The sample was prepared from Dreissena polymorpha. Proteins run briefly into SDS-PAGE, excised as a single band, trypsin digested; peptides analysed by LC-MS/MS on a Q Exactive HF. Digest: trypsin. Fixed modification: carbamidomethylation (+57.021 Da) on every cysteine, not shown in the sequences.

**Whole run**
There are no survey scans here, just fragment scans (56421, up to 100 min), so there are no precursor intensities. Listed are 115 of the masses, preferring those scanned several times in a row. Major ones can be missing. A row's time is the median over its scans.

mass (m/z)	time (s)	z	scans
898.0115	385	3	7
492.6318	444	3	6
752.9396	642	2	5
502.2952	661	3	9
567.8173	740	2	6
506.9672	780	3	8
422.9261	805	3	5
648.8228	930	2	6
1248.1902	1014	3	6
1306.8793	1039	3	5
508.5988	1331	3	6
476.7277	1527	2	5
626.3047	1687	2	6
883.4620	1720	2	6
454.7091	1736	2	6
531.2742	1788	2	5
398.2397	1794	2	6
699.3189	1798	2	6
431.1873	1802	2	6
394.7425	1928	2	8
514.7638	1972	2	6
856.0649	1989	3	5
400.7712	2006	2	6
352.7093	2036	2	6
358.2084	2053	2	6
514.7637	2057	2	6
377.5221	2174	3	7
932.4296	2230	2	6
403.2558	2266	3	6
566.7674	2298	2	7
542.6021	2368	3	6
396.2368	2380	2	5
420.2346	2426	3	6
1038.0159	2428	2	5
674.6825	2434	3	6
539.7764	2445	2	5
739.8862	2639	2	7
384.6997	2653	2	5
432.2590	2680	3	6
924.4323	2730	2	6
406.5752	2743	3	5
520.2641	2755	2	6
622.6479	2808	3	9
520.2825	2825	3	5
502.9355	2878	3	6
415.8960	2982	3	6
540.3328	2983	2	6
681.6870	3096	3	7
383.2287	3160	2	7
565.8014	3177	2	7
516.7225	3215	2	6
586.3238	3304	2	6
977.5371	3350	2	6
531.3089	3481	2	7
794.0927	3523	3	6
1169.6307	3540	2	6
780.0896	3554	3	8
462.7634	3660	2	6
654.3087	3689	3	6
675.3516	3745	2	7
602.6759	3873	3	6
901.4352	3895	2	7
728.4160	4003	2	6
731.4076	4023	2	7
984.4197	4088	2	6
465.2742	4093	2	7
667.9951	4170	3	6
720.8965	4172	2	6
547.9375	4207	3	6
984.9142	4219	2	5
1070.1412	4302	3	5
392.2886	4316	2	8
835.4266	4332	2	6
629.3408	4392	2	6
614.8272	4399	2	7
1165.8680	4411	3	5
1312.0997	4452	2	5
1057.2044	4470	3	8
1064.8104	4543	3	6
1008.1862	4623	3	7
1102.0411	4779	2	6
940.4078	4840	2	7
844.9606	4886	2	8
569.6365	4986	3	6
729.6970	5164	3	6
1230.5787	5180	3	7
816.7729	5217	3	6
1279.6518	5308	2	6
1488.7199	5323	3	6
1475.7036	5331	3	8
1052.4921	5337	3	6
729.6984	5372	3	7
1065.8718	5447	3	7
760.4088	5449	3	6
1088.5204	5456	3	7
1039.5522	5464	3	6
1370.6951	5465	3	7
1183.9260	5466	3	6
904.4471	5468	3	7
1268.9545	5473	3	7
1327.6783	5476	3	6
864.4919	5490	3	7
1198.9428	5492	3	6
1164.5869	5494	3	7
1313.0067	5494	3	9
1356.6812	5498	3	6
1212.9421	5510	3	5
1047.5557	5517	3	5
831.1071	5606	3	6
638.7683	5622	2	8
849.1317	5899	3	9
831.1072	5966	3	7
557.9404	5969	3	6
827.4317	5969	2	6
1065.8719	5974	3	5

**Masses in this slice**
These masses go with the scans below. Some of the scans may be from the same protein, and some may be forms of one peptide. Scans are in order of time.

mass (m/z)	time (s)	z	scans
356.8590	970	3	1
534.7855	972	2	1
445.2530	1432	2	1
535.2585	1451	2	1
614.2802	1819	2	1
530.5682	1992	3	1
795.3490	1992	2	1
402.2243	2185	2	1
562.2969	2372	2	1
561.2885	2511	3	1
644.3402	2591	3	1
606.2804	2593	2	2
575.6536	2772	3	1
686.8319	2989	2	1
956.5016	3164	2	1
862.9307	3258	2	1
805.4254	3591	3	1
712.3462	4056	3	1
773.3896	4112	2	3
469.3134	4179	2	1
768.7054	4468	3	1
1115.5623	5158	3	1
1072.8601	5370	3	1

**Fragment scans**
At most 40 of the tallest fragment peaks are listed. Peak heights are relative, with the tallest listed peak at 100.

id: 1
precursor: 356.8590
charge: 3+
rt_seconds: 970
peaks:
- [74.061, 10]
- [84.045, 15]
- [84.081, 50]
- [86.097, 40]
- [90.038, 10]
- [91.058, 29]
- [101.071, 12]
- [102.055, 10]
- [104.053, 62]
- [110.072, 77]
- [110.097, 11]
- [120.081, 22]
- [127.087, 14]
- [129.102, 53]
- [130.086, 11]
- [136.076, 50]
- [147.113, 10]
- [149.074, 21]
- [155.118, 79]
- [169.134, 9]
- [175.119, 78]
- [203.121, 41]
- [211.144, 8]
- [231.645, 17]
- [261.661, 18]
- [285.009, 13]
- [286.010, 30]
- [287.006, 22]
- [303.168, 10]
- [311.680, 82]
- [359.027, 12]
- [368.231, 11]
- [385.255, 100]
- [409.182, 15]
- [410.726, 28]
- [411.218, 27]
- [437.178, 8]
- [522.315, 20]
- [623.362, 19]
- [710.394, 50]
Peak annotations: 385.255 [y3], 175.119 [y1], 110.072 [imm H], 104.053 [imm M], 710.394 [y6], 203.121 [a2], 86.097 [imm L/I], 410.726 [y7-18(2+)], 411.218 [y7-17(2+)], 522.315 [y4], 623.362 [y5], 261.661 [y4(2+)], 84.045 [imm Q-17], 101.071 [imm Q], 368.231 [y3-17], 74.061 [imm T], 211.144 [int. PI]
Proposed sequence: VMQSTHPIR
Posterior probability: 99%
Protein: 14-3-3 domain-containing protein (DPMN_187485, A0A9D4I938)

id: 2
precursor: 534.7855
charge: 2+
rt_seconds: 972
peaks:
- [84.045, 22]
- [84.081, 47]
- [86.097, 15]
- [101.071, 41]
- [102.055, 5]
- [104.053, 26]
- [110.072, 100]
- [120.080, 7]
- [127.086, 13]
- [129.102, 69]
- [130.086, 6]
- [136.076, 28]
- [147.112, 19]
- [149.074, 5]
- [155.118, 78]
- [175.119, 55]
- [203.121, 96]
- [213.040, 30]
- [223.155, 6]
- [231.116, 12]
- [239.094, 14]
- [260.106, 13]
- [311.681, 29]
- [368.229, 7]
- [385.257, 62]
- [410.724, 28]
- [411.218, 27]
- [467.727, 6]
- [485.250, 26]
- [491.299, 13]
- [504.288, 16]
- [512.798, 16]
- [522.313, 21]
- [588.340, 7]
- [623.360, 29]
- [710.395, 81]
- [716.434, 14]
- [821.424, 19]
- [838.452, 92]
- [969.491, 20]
Same neutral mass as scan 1, at another charge and at about the same time. The peaks in common include that scan's y1, y3, y4, y5 and y6.
Peak annotations: 110.072 [imm H], 203.121 [a2], 838.452 [y7], 710.395 [y6], 385.257 [y3], 175.119 [y1], 101.071 [imm Q], 623.360 [y5], 410.724 [y7-18(2+)], 411.218 [y7-17(2+)], 104.053 [imm M], 485.250 [y8(2+)], 84.045 [imm Q-17], 522.313 [y4], 969.491 [y8], 821.424 [y7-17], 86.097 [imm L/I], 260.106 [int. MQ], 231.116 [b2], 368.229 [y3-17]
Proposed sequence: VMQSTHPIR
Posterior probability: 99%
Protein: 14-3-3 domain-containing protein (DPMN_187485, A0A9D4I938)

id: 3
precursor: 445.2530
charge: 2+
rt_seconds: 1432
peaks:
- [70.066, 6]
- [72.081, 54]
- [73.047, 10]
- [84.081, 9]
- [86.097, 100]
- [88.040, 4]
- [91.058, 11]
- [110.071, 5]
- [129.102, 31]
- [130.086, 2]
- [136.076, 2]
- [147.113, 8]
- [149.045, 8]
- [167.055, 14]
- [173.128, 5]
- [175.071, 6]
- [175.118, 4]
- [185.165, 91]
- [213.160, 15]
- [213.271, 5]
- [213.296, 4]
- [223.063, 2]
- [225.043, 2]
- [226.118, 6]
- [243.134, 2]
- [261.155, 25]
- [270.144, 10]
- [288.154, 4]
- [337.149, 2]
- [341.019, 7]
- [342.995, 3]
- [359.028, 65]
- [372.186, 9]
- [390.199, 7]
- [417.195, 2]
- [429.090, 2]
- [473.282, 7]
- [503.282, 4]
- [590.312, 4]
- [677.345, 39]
Peak annotations: 86.097 [imm L/I], 185.165 [a2], 72.081 [imm V], 677.345 [y6], 129.102 [y1-18], 261.155 [y2], 213.160 [b2], 270.144 [int. ISS-18], 84.081 [imm K-17], 372.186 [y3-18], 147.113 [y1], 390.199 [y3], 175.071 [int. SS], 288.154 [int. ISS], 590.312 [y5], 503.282 [y4], 417.195 [int. SSIE], 130.086 [y1-17], 243.134 [int. IE]
Proposed sequence: VISSIENK
Posterior probability: 99%
Protein: 14-3-3 domain-containing protein (DPMN_187485, A0A9D4I938)

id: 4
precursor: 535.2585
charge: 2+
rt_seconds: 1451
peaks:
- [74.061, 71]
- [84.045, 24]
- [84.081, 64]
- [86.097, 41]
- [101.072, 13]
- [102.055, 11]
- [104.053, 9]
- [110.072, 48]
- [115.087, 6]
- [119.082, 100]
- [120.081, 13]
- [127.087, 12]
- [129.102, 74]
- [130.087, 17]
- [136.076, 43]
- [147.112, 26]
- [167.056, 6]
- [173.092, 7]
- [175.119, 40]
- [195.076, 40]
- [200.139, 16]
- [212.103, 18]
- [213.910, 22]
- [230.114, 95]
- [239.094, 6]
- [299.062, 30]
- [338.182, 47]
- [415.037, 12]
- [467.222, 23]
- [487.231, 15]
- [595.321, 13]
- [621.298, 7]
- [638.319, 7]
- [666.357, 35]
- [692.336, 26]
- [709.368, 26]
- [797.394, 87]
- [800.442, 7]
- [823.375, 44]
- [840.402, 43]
Peak annotations: 230.114 [b2], 74.061 [a1], 338.182 [y2], 823.375 [y6-17], 840.402 [y6], 136.076 [imm Y], 175.119 [y1], 692.336 [y5-17], 709.368 [y5], 84.045 [imm E-18], 467.222 [y3], 212.103 [b2-18], 101.072 [imm Q], 102.055 [imm E], 104.053 [imm M], 638.319 [y4], 621.298 [y4-17]
Proposed sequence: TQMAK(+43.01)EYR
Posterior probability: 80%
Protein: 14-3-3 domain-containing protein (DPMN_187485, A0A9D4I938), if the peptide is right

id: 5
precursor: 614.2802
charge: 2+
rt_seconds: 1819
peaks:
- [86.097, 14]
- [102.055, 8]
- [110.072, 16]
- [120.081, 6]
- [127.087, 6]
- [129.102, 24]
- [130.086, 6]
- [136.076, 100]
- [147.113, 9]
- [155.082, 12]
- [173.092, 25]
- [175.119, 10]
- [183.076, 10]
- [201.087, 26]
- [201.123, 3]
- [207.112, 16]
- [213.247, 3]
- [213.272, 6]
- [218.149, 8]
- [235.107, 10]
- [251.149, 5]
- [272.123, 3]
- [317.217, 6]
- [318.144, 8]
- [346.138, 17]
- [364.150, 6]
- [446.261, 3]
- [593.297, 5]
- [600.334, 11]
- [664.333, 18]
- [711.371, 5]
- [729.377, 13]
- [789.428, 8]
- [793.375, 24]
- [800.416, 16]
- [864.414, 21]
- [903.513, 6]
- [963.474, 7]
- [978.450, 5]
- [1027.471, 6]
Peak annotations: 136.076 [imm Y], 201.087 [b2], 173.092 [a2], 129.102 [y1-18], 793.375 [y7], 864.414 [y8], 664.333 [y6], 346.138 [b3-18], 800.416 [y8-64], 207.112 [int. AY-28], 729.377 [y7-64], 600.334 [y6-64], 235.107 [int. AY], 183.076 [b2-18], 147.113 [y1], 218.149 [y2], 102.055 [a1], 963.474 [y9-64], 364.150 [b3], 1027.471 [y9], 317.217 [y3], 130.086 [y1-17], 593.297 [y5], 201.123 [y2-17], 272.123 [int. AEA], 446.261 [y4]
Proposed sequence: EAYAEAM(+15.99)EVAK
Posterior probability: 99%
Protein: 14-3-3 domain-containing protein (DPMN_187485, A0A9D4I938)

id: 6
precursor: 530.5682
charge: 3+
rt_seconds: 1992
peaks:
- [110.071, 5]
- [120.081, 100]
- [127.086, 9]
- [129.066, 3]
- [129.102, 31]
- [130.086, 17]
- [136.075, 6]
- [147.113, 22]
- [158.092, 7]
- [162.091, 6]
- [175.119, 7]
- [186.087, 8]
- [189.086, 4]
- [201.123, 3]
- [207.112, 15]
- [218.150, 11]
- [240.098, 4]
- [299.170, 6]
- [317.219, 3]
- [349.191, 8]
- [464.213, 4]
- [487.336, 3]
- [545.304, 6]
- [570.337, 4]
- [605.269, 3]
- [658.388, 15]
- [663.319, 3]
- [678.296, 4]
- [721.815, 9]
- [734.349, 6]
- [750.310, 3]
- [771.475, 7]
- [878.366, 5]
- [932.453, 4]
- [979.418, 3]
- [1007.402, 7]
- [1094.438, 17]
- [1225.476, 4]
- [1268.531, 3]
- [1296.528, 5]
Peak annotations: 120.081 [imm F], 129.102 [y1-18], 147.113 [y1], 130.086 [y1-17], 207.112 [a2], 218.150 [y2], 721.815 [y12(2+)], 349.191 [y3], 136.075 [imm Y], 678.296 [y11(2+)], 464.213 [y4], 605.269 [y10-17(2+)], 201.123 [y2-17]
Proposed sequence: FSEQAERYDDMAK
Posterior probability: 99%
Protein: 14-3-3 domain-containing protein (DPMN_187485, A0A9D4I938)

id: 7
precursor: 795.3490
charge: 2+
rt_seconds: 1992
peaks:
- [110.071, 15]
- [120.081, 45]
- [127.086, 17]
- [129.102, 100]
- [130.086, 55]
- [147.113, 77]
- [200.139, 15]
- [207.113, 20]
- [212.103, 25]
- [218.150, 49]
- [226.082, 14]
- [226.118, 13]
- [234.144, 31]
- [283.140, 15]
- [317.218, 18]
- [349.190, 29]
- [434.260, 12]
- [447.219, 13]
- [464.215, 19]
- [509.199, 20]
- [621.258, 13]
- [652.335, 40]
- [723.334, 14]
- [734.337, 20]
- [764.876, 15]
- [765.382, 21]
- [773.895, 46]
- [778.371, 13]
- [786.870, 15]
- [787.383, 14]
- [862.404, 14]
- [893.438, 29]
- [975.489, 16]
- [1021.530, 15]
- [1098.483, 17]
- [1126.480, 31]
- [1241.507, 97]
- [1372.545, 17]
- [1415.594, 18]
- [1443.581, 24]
Same neutral mass as scan 6, at another charge and at about the same time. Recurring here: scan 6's y1, y2, y3 and y4.
Peak annotations: 129.102 [y1-18], 1241.507 [b10], 147.113 [y1], 130.086 [y1-17], 218.150 [y2], 120.081 [imm F], 1126.480 [b9], 349.190 [y3], 1443.581 [b12], 207.113 [a2], 464.215 [y4], 1415.594 [a12], 1372.545 [b11], 1098.483 [y9], 200.139 [y2-18], 621.258 [b10(2+)]
Proposed sequence: FSEQAERYDDMAK
Posterior probability: 90%
Protein: 14-3-3 domain-containing protein (DPMN_187485, A0A9D4I938)

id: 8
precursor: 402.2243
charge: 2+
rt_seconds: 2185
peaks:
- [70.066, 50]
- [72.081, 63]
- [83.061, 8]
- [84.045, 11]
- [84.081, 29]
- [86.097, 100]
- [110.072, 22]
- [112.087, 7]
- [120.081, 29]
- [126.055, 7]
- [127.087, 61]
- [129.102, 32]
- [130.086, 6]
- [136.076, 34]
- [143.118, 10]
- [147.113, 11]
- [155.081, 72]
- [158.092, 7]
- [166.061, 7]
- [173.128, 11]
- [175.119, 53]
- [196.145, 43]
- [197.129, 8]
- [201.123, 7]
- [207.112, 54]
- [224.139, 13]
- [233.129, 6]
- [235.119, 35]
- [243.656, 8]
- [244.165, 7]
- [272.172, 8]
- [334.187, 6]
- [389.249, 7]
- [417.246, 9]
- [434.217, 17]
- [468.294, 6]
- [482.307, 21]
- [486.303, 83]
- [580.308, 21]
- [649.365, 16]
Peak annotations: 86.097 [imm L/I], 486.303 [y4], 155.081 [b2], 127.087 [a2], 175.119 [y1], 70.066 [imm P], 136.076 [imm Y], 649.365 [y5], 243.656 [y4(2+)], 112.087 [imm R-17], 389.249 [y3], 158.092 [y1-17], 468.294 [y4-18]
Proposed sequence: GPYPTLR
Posterior probability: 99%
Protein: Thioredoxin domain-containing protein (DPMN_183120, A0A9D4DIH0)

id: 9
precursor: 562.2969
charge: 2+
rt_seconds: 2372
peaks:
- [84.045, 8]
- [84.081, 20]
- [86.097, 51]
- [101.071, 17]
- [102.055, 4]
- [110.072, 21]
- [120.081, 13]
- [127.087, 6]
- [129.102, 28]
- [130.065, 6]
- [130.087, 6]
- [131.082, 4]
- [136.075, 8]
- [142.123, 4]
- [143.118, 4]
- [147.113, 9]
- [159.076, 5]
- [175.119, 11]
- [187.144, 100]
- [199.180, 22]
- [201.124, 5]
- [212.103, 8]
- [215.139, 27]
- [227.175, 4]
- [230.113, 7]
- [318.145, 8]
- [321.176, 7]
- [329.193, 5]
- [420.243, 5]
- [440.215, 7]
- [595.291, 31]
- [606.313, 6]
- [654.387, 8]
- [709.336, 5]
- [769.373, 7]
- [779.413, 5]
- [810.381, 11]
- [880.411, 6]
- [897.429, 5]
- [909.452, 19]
Peak annotations: 187.144 [a2], 86.097 [imm L/I], 595.291 [y5], 129.102 [y1-18], 215.139 [b2], 84.081 [imm K-17], 909.452 [y8], 810.381 [y7], 147.113 [y1], 212.103 [int. NP], 136.075 [imm Y], 318.145 [int. PGY], 130.087 [y1-17], 709.336 [y6], 201.124 [int. VT]
Proposed sequence: TIVTNPGYMK
Posterior probability: 99%
Protein: Phosphatidylinositol transfer protein N-terminal domain-containing protein (DPMN_100123, A0A9D4LGS8)

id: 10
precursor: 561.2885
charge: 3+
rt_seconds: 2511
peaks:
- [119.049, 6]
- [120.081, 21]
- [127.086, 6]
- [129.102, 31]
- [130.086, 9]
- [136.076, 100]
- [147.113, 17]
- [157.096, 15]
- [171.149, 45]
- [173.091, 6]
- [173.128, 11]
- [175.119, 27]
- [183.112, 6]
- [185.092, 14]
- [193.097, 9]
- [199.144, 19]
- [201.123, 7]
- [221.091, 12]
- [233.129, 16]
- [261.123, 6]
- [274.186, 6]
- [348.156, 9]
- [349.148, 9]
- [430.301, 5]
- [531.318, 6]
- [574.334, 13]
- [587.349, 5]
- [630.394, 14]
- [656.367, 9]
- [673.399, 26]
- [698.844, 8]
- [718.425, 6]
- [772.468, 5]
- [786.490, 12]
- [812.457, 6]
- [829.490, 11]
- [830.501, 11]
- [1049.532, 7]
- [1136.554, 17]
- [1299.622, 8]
Peak annotations: 136.076 [imm Y], 171.149 [a2], 129.102 [y1-18], 199.144 [b2], 1136.554 [y10], 147.113 [y1], 233.129 [int. PY-28], 157.096 [int. SP-28], 185.092 [int. SP], 130.086 [y1-17], 348.156 [int. SPY], 1299.622 [y11], 698.844 [y12(2+)], 1049.532 [y9], 718.425 [y6], 261.123 [int. PY], 430.301 [y4]
Proposed sequence: VVSPYSSEDCKGLLK
Posterior probability: 99%
Protein: Pyruvate dehydrogenase E1 component subunit beta (DPMN_000470, A0A9D4MHE8)

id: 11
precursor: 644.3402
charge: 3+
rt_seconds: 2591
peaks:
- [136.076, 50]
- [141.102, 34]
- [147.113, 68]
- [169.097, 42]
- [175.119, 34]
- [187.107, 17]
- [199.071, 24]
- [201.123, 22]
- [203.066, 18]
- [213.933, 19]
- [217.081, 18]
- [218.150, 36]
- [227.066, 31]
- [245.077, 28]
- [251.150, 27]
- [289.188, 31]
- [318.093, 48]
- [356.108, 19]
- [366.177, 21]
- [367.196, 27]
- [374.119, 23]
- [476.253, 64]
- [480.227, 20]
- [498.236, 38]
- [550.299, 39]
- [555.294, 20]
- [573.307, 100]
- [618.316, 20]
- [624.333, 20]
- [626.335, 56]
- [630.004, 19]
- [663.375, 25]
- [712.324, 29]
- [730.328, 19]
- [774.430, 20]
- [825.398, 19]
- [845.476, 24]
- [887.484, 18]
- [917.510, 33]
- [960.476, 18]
Peak annotations: 147.113 [y1], 550.299 [b5], 251.150 [b2], 366.177 [b3], 774.430 [y8]
Proposed sequence: LHDIAIQSEM(+15.99)SSSPVAVK with an M+3 precursor
Posterior probability: 65%
Protein: Uncharacterized protein (DPMN_170877, A0A9D4E077), if the peptide is right

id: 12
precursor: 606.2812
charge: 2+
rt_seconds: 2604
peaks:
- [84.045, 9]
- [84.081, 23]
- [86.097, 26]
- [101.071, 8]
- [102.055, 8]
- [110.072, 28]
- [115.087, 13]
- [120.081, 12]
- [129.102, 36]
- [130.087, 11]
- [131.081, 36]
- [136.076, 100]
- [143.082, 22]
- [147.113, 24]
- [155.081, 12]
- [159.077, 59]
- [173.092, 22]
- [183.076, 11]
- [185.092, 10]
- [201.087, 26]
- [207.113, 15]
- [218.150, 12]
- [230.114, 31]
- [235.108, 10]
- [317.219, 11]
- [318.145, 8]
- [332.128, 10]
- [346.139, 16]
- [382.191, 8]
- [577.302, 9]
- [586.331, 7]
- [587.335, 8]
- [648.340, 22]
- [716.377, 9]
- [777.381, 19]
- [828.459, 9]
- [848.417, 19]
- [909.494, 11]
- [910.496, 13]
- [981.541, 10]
Relative to scan 5, this peptide measures about 16.00 Da lighter. Recurring here: that scan's b2, y1, y2 and y3. Moved by the same mass: scan 5's y5 to 577.302, y6 to 648.340, y7 to 777.381, y8 to 848.417.
Peak annotations: 136.076 [imm Y], 129.102 [y1-18], 201.087 [b2], 147.113 [y1], 84.081 [imm K-17], 648.340 [y6], 173.092 [a2], 777.381 [y7], 848.417 [y8], 346.139 [b3-18], 207.113 [int. AY-28], 218.150 [y2], 183.076 [b2-18], 130.087 [y1-17], 317.219 [y3], 235.108 [int. AY], 332.128 [int. EAM], 577.302 [y5], 84.045 [imm E-18], 102.055 [a1]
Proposed sequence: EAYAEAMEVAK
Posterior probability: 90%
Protein: 14-3-3 domain-containing protein (DPMN_187485, A0A9D4I938)

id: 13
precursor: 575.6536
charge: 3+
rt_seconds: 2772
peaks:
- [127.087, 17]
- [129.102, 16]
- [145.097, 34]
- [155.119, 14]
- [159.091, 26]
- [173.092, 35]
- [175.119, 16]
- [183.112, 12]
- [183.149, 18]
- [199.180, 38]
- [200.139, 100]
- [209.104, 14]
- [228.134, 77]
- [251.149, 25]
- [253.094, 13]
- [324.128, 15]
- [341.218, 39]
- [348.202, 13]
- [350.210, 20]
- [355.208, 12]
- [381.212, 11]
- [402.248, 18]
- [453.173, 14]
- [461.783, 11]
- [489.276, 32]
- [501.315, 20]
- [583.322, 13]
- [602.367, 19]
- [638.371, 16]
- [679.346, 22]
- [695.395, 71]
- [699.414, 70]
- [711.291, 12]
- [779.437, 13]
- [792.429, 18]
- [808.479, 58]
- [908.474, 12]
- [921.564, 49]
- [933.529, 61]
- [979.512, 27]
Peak annotations: 699.414 [y6], 933.529 [y8], 199.180 [a2], 489.276 [y4], 679.346 [b6], 350.210 [y6(2+)], 602.367 [y5], 792.429 [b7], 175.119 [y1], 453.173 [int. EDHA], 348.202 [int. LPH]
Proposed sequence: LLEDHALPHPINVTR
Posterior probability: 90%
Protein: Pyruvate dehydrogenase E1 component subunit beta (DPMN_000470, A0A9D4MHE8)
Probable second peptide in the scan: TAAEDALVAYK (2+, m/z 576.30): 173.092 [b2], 381.212 [y3], 779.437 [y7], 908.474 [y8], 979.512 [y9]

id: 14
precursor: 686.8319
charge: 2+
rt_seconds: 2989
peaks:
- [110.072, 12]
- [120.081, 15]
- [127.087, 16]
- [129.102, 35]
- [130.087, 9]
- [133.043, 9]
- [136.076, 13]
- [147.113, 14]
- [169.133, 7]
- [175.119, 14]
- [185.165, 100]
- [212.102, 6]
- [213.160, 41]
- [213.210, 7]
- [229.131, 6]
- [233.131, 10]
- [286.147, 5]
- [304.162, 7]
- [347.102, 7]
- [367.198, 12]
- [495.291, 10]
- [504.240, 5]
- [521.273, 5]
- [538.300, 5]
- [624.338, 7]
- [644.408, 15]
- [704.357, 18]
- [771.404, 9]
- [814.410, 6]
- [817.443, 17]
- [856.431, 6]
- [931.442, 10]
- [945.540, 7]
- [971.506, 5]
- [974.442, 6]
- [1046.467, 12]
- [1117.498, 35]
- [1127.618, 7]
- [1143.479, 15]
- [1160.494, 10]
Peak annotations: 185.165 [a2], 213.160 [b2], 129.102 [y1-18], 1143.479 [y9-17], 120.081 [imm F], 147.113 [y1], 136.076 [imm Y], 367.198 [y3], 1046.467 [b9-17], 1160.494 [y9], 130.087 [y1-17], 133.043 [imm C(cam)], 347.102 [int. ADC], 229.131 [int. K(+43.01)G], 814.410 [y6], 974.442 [y7], 521.273 [y4-17], 538.300 [y4]
Proposed sequence: LVADCFEK(+43.01)GYK
Posterior probability: 55%
Alternatives: (+43.01)-LVADCFEKGYK (10%)
Too few site-determining ions to place the modification firmly.
Protein: Tubulin polymerization-promoting protein family member 3 (DPMN_035444, A0A9D4MAK8), if the peptide is right

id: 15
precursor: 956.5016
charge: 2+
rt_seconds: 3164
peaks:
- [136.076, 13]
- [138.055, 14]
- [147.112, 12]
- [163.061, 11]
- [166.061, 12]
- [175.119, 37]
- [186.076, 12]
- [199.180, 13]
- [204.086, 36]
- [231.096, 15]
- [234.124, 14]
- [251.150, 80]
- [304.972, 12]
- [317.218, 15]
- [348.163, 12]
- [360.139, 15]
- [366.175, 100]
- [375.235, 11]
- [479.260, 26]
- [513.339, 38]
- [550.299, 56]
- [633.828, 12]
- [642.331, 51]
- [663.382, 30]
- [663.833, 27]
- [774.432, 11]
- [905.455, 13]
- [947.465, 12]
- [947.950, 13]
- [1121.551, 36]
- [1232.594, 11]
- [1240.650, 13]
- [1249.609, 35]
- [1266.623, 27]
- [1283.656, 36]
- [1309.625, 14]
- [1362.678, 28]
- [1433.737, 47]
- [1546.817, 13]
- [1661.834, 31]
Peak annotations: 366.175 [b3], 251.150 [b2], 550.299 [b5], 1433.737 [y14], 513.339 [y5], 1121.551 [y11], 1249.609 [y12], 1661.834 [y16], 663.382 [b6], 1362.678 [y13], 479.260 [b4], 317.218 [y3], 1546.817 [y15], 348.163 [b3-18], 147.112 [y1], 774.432 [y8], 1232.594 [y12-17]
Proposed sequence: LHDIAIQSEMSSSPVAVK
Posterior probability: 90%
Protein: Uncharacterized protein (DPMN_170877, A0A9D4E077)

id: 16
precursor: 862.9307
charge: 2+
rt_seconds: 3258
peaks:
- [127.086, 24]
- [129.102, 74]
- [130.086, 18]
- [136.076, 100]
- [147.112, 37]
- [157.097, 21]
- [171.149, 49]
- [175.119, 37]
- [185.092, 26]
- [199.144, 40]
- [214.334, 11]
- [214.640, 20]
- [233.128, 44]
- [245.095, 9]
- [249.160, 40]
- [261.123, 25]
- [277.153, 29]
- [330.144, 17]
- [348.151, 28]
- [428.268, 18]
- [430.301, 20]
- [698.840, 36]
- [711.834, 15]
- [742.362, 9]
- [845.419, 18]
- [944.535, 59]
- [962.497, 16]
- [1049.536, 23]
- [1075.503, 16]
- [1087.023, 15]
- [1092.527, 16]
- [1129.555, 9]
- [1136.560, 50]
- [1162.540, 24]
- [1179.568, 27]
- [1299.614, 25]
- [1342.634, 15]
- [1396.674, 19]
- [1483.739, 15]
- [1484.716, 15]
Peak annotations: no assignments
Proposed sequence: none found

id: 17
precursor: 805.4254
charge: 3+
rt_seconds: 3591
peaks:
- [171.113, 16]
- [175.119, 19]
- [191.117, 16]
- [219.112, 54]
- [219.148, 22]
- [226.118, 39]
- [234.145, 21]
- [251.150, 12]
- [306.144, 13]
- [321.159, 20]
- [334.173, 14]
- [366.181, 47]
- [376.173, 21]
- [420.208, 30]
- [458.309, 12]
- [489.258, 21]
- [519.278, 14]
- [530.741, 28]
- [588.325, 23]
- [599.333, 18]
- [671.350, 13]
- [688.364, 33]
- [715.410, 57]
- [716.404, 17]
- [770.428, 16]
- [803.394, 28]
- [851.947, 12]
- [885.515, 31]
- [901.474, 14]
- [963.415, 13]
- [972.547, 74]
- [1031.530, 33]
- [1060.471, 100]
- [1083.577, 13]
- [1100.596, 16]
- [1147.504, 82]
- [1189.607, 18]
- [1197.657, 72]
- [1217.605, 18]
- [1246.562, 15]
Peak annotations: 972.547 [y10], 1197.657 [y12], 715.410 [y7], 226.118 [int. PQ], 1031.530 [b10], 885.515 [y9], 588.325 [b5], 376.173 [b3], 489.258 [b4], 175.119 [y1], 599.333 [y12(2+)], 1189.607 [a11], 1217.605 [b11], 171.113 [int. GI], 770.428 [b7-18], 1083.577 [y11-17], 458.309 [y4], 251.150 [int. HL]
Proposed sequence: THHLVTVEGGWPQSGIGAEIVAR
Posterior probability: 99%
Protein: Pyruvate dehydrogenase E1 component subunit beta (DPMN_000470, A0A9D4MHE8)

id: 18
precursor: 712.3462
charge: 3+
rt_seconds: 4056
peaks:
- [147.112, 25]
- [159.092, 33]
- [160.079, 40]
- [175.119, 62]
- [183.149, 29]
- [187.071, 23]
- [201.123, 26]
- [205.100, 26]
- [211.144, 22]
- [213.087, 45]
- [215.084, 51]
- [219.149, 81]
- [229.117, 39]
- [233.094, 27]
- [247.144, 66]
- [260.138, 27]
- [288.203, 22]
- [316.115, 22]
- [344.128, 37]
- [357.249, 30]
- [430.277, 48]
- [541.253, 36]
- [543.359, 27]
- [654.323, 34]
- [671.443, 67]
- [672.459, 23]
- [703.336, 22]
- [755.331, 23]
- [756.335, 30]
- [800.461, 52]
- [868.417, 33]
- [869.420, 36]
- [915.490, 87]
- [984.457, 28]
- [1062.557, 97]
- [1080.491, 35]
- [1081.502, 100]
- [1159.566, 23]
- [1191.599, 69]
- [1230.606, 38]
Peak annotations: 219.149 [a2], 247.144 [b2], 1230.606 [y11], 147.112 [y1], 1159.566 [y10]
Proposed sequence: VFLMGEEVAEYDGAYKVSK
Posterior probability: 60%
Protein: Pyruvate dehydrogenase E1 component subunit beta (DPMN_000470, A0A9D4MHE8), if the peptide is right

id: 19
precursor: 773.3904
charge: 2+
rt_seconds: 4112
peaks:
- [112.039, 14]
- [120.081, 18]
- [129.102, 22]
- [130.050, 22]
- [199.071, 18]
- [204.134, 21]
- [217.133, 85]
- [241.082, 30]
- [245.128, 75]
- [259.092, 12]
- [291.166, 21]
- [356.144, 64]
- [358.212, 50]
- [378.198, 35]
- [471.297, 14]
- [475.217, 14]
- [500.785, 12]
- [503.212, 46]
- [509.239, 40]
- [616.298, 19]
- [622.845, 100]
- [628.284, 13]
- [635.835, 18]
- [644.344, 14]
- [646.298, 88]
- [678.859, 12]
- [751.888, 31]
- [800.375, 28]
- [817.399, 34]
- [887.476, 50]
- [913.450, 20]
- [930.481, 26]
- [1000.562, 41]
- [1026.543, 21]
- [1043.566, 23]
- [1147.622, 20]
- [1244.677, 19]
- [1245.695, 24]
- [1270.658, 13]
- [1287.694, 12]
Peak annotations: no assignments
Proposed sequence: no peptide assigned

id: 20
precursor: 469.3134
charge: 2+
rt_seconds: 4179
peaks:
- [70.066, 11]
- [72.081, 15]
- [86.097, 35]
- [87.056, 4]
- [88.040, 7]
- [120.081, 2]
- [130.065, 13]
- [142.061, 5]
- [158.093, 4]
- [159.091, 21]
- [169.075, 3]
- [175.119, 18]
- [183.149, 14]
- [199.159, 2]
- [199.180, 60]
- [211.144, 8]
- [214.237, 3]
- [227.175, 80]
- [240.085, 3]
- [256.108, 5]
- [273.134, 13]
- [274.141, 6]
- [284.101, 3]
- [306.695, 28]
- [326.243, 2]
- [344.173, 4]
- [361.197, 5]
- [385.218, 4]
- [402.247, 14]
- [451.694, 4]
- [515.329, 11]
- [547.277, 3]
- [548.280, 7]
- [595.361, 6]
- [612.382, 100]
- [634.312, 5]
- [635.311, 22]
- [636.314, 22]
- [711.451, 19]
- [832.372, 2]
Peak annotations: 612.382 [y5], 227.175 [b2], 199.180 [a2], 86.097 [imm L/I], 306.695 [y5(2+)], 711.451 [y6], 175.119 [y1], 72.081 [imm V], 402.247 [y3], 183.149 [int. PI-28], 70.066 [imm P], 515.329 [y4], 211.144 [int. PI], 595.361 [y5-17], 158.093 [y1-17], 87.056 [imm N], 385.218 [y3-17], 326.243 [b3]
Proposed sequence: LLVPILNR
Posterior probability: 99%
Protein: Thioredoxin domain-containing protein (DPMN_183120, A0A9D4DIH0)

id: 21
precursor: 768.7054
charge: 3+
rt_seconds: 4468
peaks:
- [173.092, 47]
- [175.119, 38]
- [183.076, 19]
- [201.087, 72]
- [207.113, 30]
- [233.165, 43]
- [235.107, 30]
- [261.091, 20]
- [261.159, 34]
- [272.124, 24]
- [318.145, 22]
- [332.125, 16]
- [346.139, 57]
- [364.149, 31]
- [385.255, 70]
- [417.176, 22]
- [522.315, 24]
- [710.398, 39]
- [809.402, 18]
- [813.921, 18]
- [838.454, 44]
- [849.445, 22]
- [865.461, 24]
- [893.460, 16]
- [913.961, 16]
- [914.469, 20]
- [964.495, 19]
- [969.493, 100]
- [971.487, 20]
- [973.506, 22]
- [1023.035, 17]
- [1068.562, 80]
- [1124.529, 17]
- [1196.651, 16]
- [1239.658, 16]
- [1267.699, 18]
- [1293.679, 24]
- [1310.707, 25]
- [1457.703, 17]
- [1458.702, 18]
Peak annotations: no assignments
Proposed sequence: unknown

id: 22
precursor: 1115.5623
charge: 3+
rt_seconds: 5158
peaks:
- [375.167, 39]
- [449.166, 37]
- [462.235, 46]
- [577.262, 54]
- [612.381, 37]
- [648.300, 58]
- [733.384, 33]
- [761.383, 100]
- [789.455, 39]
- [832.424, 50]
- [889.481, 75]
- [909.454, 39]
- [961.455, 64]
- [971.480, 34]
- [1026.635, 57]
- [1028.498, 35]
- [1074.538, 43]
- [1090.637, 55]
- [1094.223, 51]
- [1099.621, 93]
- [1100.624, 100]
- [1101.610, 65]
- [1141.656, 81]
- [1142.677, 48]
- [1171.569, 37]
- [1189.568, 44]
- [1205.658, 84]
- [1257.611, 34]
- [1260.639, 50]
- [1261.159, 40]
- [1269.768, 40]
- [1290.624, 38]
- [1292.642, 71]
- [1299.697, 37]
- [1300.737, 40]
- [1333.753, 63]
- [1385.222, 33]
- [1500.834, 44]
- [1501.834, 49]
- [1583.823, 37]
Peak annotations: 761.383 [b7], 1205.658 [y10], 1141.656 [y10-64], 1292.642 [y22(2+)], 961.455 [b9], 1333.753 [y11], 648.300 [b6], 1026.635 [y9-64], 1090.637 [y9], 577.262 [b5], 1094.223 [prec-64(3+)], 1260.639 [y22-64(2+)], 832.424 [b8], 462.235 [b4], 1189.568 [b11], 1074.538 [b10], 789.455 [y6], 1290.624 [b12], 612.381 [y5-64], 1171.569 [b11-18], 449.166 [int. AFDD], 971.480 [y16(2+)], 733.384 [a7]
Proposed sequence: KAFDDAIAELDTLNEDSYKDSTLIM(+15.99)QLLR
Posterior probability: 98%
Protein: 14-3-3 domain-containing protein (DPMN_187485, A0A9D4I938)

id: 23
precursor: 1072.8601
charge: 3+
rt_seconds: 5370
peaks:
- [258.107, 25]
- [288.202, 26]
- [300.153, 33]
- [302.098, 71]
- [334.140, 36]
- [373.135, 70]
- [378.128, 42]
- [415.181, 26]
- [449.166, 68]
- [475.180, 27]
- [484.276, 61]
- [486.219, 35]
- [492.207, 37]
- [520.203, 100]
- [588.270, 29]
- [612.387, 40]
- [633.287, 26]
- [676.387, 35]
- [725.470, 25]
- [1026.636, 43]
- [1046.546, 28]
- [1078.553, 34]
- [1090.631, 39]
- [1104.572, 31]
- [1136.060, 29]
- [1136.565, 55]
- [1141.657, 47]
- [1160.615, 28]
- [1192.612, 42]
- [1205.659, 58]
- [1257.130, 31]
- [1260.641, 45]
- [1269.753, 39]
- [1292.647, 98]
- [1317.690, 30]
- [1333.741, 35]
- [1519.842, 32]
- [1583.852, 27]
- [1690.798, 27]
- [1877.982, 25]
Relative to scan 22, the neutral mass is about 128.11 Da lighter. Shared peaks include that scan's y9, y10, y11 and y22(2+). Moved by the same mass: that scan's b5 to 449.166 (b4 here), b6 to 520.203 (b5 here), b7 to 633.287 (b6 here).
Peak annotations: 520.203 [b5], 1292.647 [y22(2+)], 302.098 [int. DDA], 449.166 [b4], 1205.659 [y10], 1136.565 [y19(2+) iso1], 1141.657 [y10-64], 1260.641 [y22-64(2+)], 1026.636 [y9-64], 378.128 [int. FDD], 1192.612 [y20(2+)], 612.387 [y5-64], 1269.753 [y11-64], 1090.631 [y9], 492.207 [a5], 334.140 [b3], 676.387 [y5], 1333.741 [y11], 1078.553 [y18(2+)], 300.153 [int. DAI], 1519.842 [y13-64], 1257.130 [y21(2+)], 1136.060 [y19(2+)], 1046.546 [y18-64(2+)], 1583.852 [y13], 288.202 [y2], 415.181 [int. DDAI], 633.287 [b6], 725.470 [y6-64]
Proposed sequence: AFDDAIAELDTLNEDSYKDSTLIM(+15.99)QLLR
Posterior probability: 99%
Protein: 14-3-3 domain-containing protein (DPMN_187485, A0A9D4I938)

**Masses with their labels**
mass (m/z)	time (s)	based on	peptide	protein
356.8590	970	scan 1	VMQSTHPIR	14-3-3 domain-containing protein (A0A9D4I938)
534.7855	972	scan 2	VMQSTHPIR	14-3-3 domain-containing protein (A0A9D4I938)
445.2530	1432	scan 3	VISSIENK	14-3-3 domain-containing protein (A0A9D4I938)
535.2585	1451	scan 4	TQMAK(+43.01)EYR (uncertain)	14-3-3 domain-containing protein (A0A9D4I938), if the peptide is right
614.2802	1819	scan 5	EAYAEAM(+15.99)EVAK	14-3-3 domain-containing protein (A0A9D4I938)
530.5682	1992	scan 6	FSEQAERYDDMAK	14-3-3 domain-containing protein (A0A9D4I938)
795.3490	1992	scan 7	FSEQAERYDDMAK	14-3-3 domain-containing protein (A0A9D4I938)
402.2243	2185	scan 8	GPYPTLR	Thioredoxin domain-containing protein (A0A9D4DIH0)
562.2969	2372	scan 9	TIVTNPGYMK	Phosphatidylinositol transfer protein N-terminal domain-containing protein (A0A9D4LGS8)
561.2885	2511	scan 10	VVSPYSSEDCKGLLK	Pyruvate dehydrogenase E1 component subunit beta (A0A9D4MHE8)
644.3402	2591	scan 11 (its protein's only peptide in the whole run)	LHDIAIQSEM(+15.99)SSSPVAVK with an M+3 precursor (uncertain)	Uncharacterized protein (A0A9D4E077), if the peptide is right (rests on one peptide)
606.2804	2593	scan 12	EAYAEAMEVAK	14-3-3 domain-containing protein (A0A9D4I938)
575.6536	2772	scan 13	LLEDHALPHPINVTR	Pyruvate dehydrogenase E1 component subunit beta (A0A9D4MHE8)
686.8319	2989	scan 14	LVADCFEK(+43.01)GYK (uncertain)	Tubulin polymerization-promoting protein family member 3 (A0A9D4MAK8), if the peptide is right
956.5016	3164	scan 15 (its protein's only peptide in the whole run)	LHDIAIQSEMSSSPVAVK	Uncharacterized protein (A0A9D4E077) (rests on one peptide)
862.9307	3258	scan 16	unknown	-
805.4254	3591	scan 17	THHLVTVEGGWPQSGIGAEIVAR	Pyruvate dehydrogenase E1 component subunit beta (A0A9D4MHE8)
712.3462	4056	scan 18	VFLMGEEVAEYDGAYKVSK (uncertain)	Pyruvate dehydrogenase E1 component subunit beta (A0A9D4MHE8), if the peptide is right
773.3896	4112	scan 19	unknown	-
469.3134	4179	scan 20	LLVPILNR	Thioredoxin domain-containing protein (A0A9D4DIH0)
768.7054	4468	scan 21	unknown	-
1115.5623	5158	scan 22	KAFDDAIAELDTLNEDSYKDSTLIM(+15.99)QLLR	14-3-3 domain-containing protein (A0A9D4I938)
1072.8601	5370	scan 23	AFDDAIAELDTLNEDSYKDSTLIM(+15.99)QLLR	14-3-3 domain-containing protein (A0A9D4I938)

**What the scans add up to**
- Scans 1, 2, 3, 5, 6, 7, 12, 22 and 23: 6 peptides of 14-3-3 domain-containing protein (DPMN_187485, A0A9D4I938). These scans cover residues 14-26, 63-70, 157-176 and 203-231 of its 251 residues. Scan 4 may belong here too.
- Scans 8 and 20: 2 peptides of Thioredoxin domain-containing protein (DPMN_183120, A0A9D4DIH0). These scans cover residues 317-324 and 356-362 of its 399 residues.
- Scans 10, 13 and 17: 3 peptides of Pyruvate dehydrogenase E1 component subunit beta (DPMN_000470, A0A9D4MHE8). These scans cover residues 174-188, 286-308 and 337-351 of its 360 residues. Scan 18 may belong here too.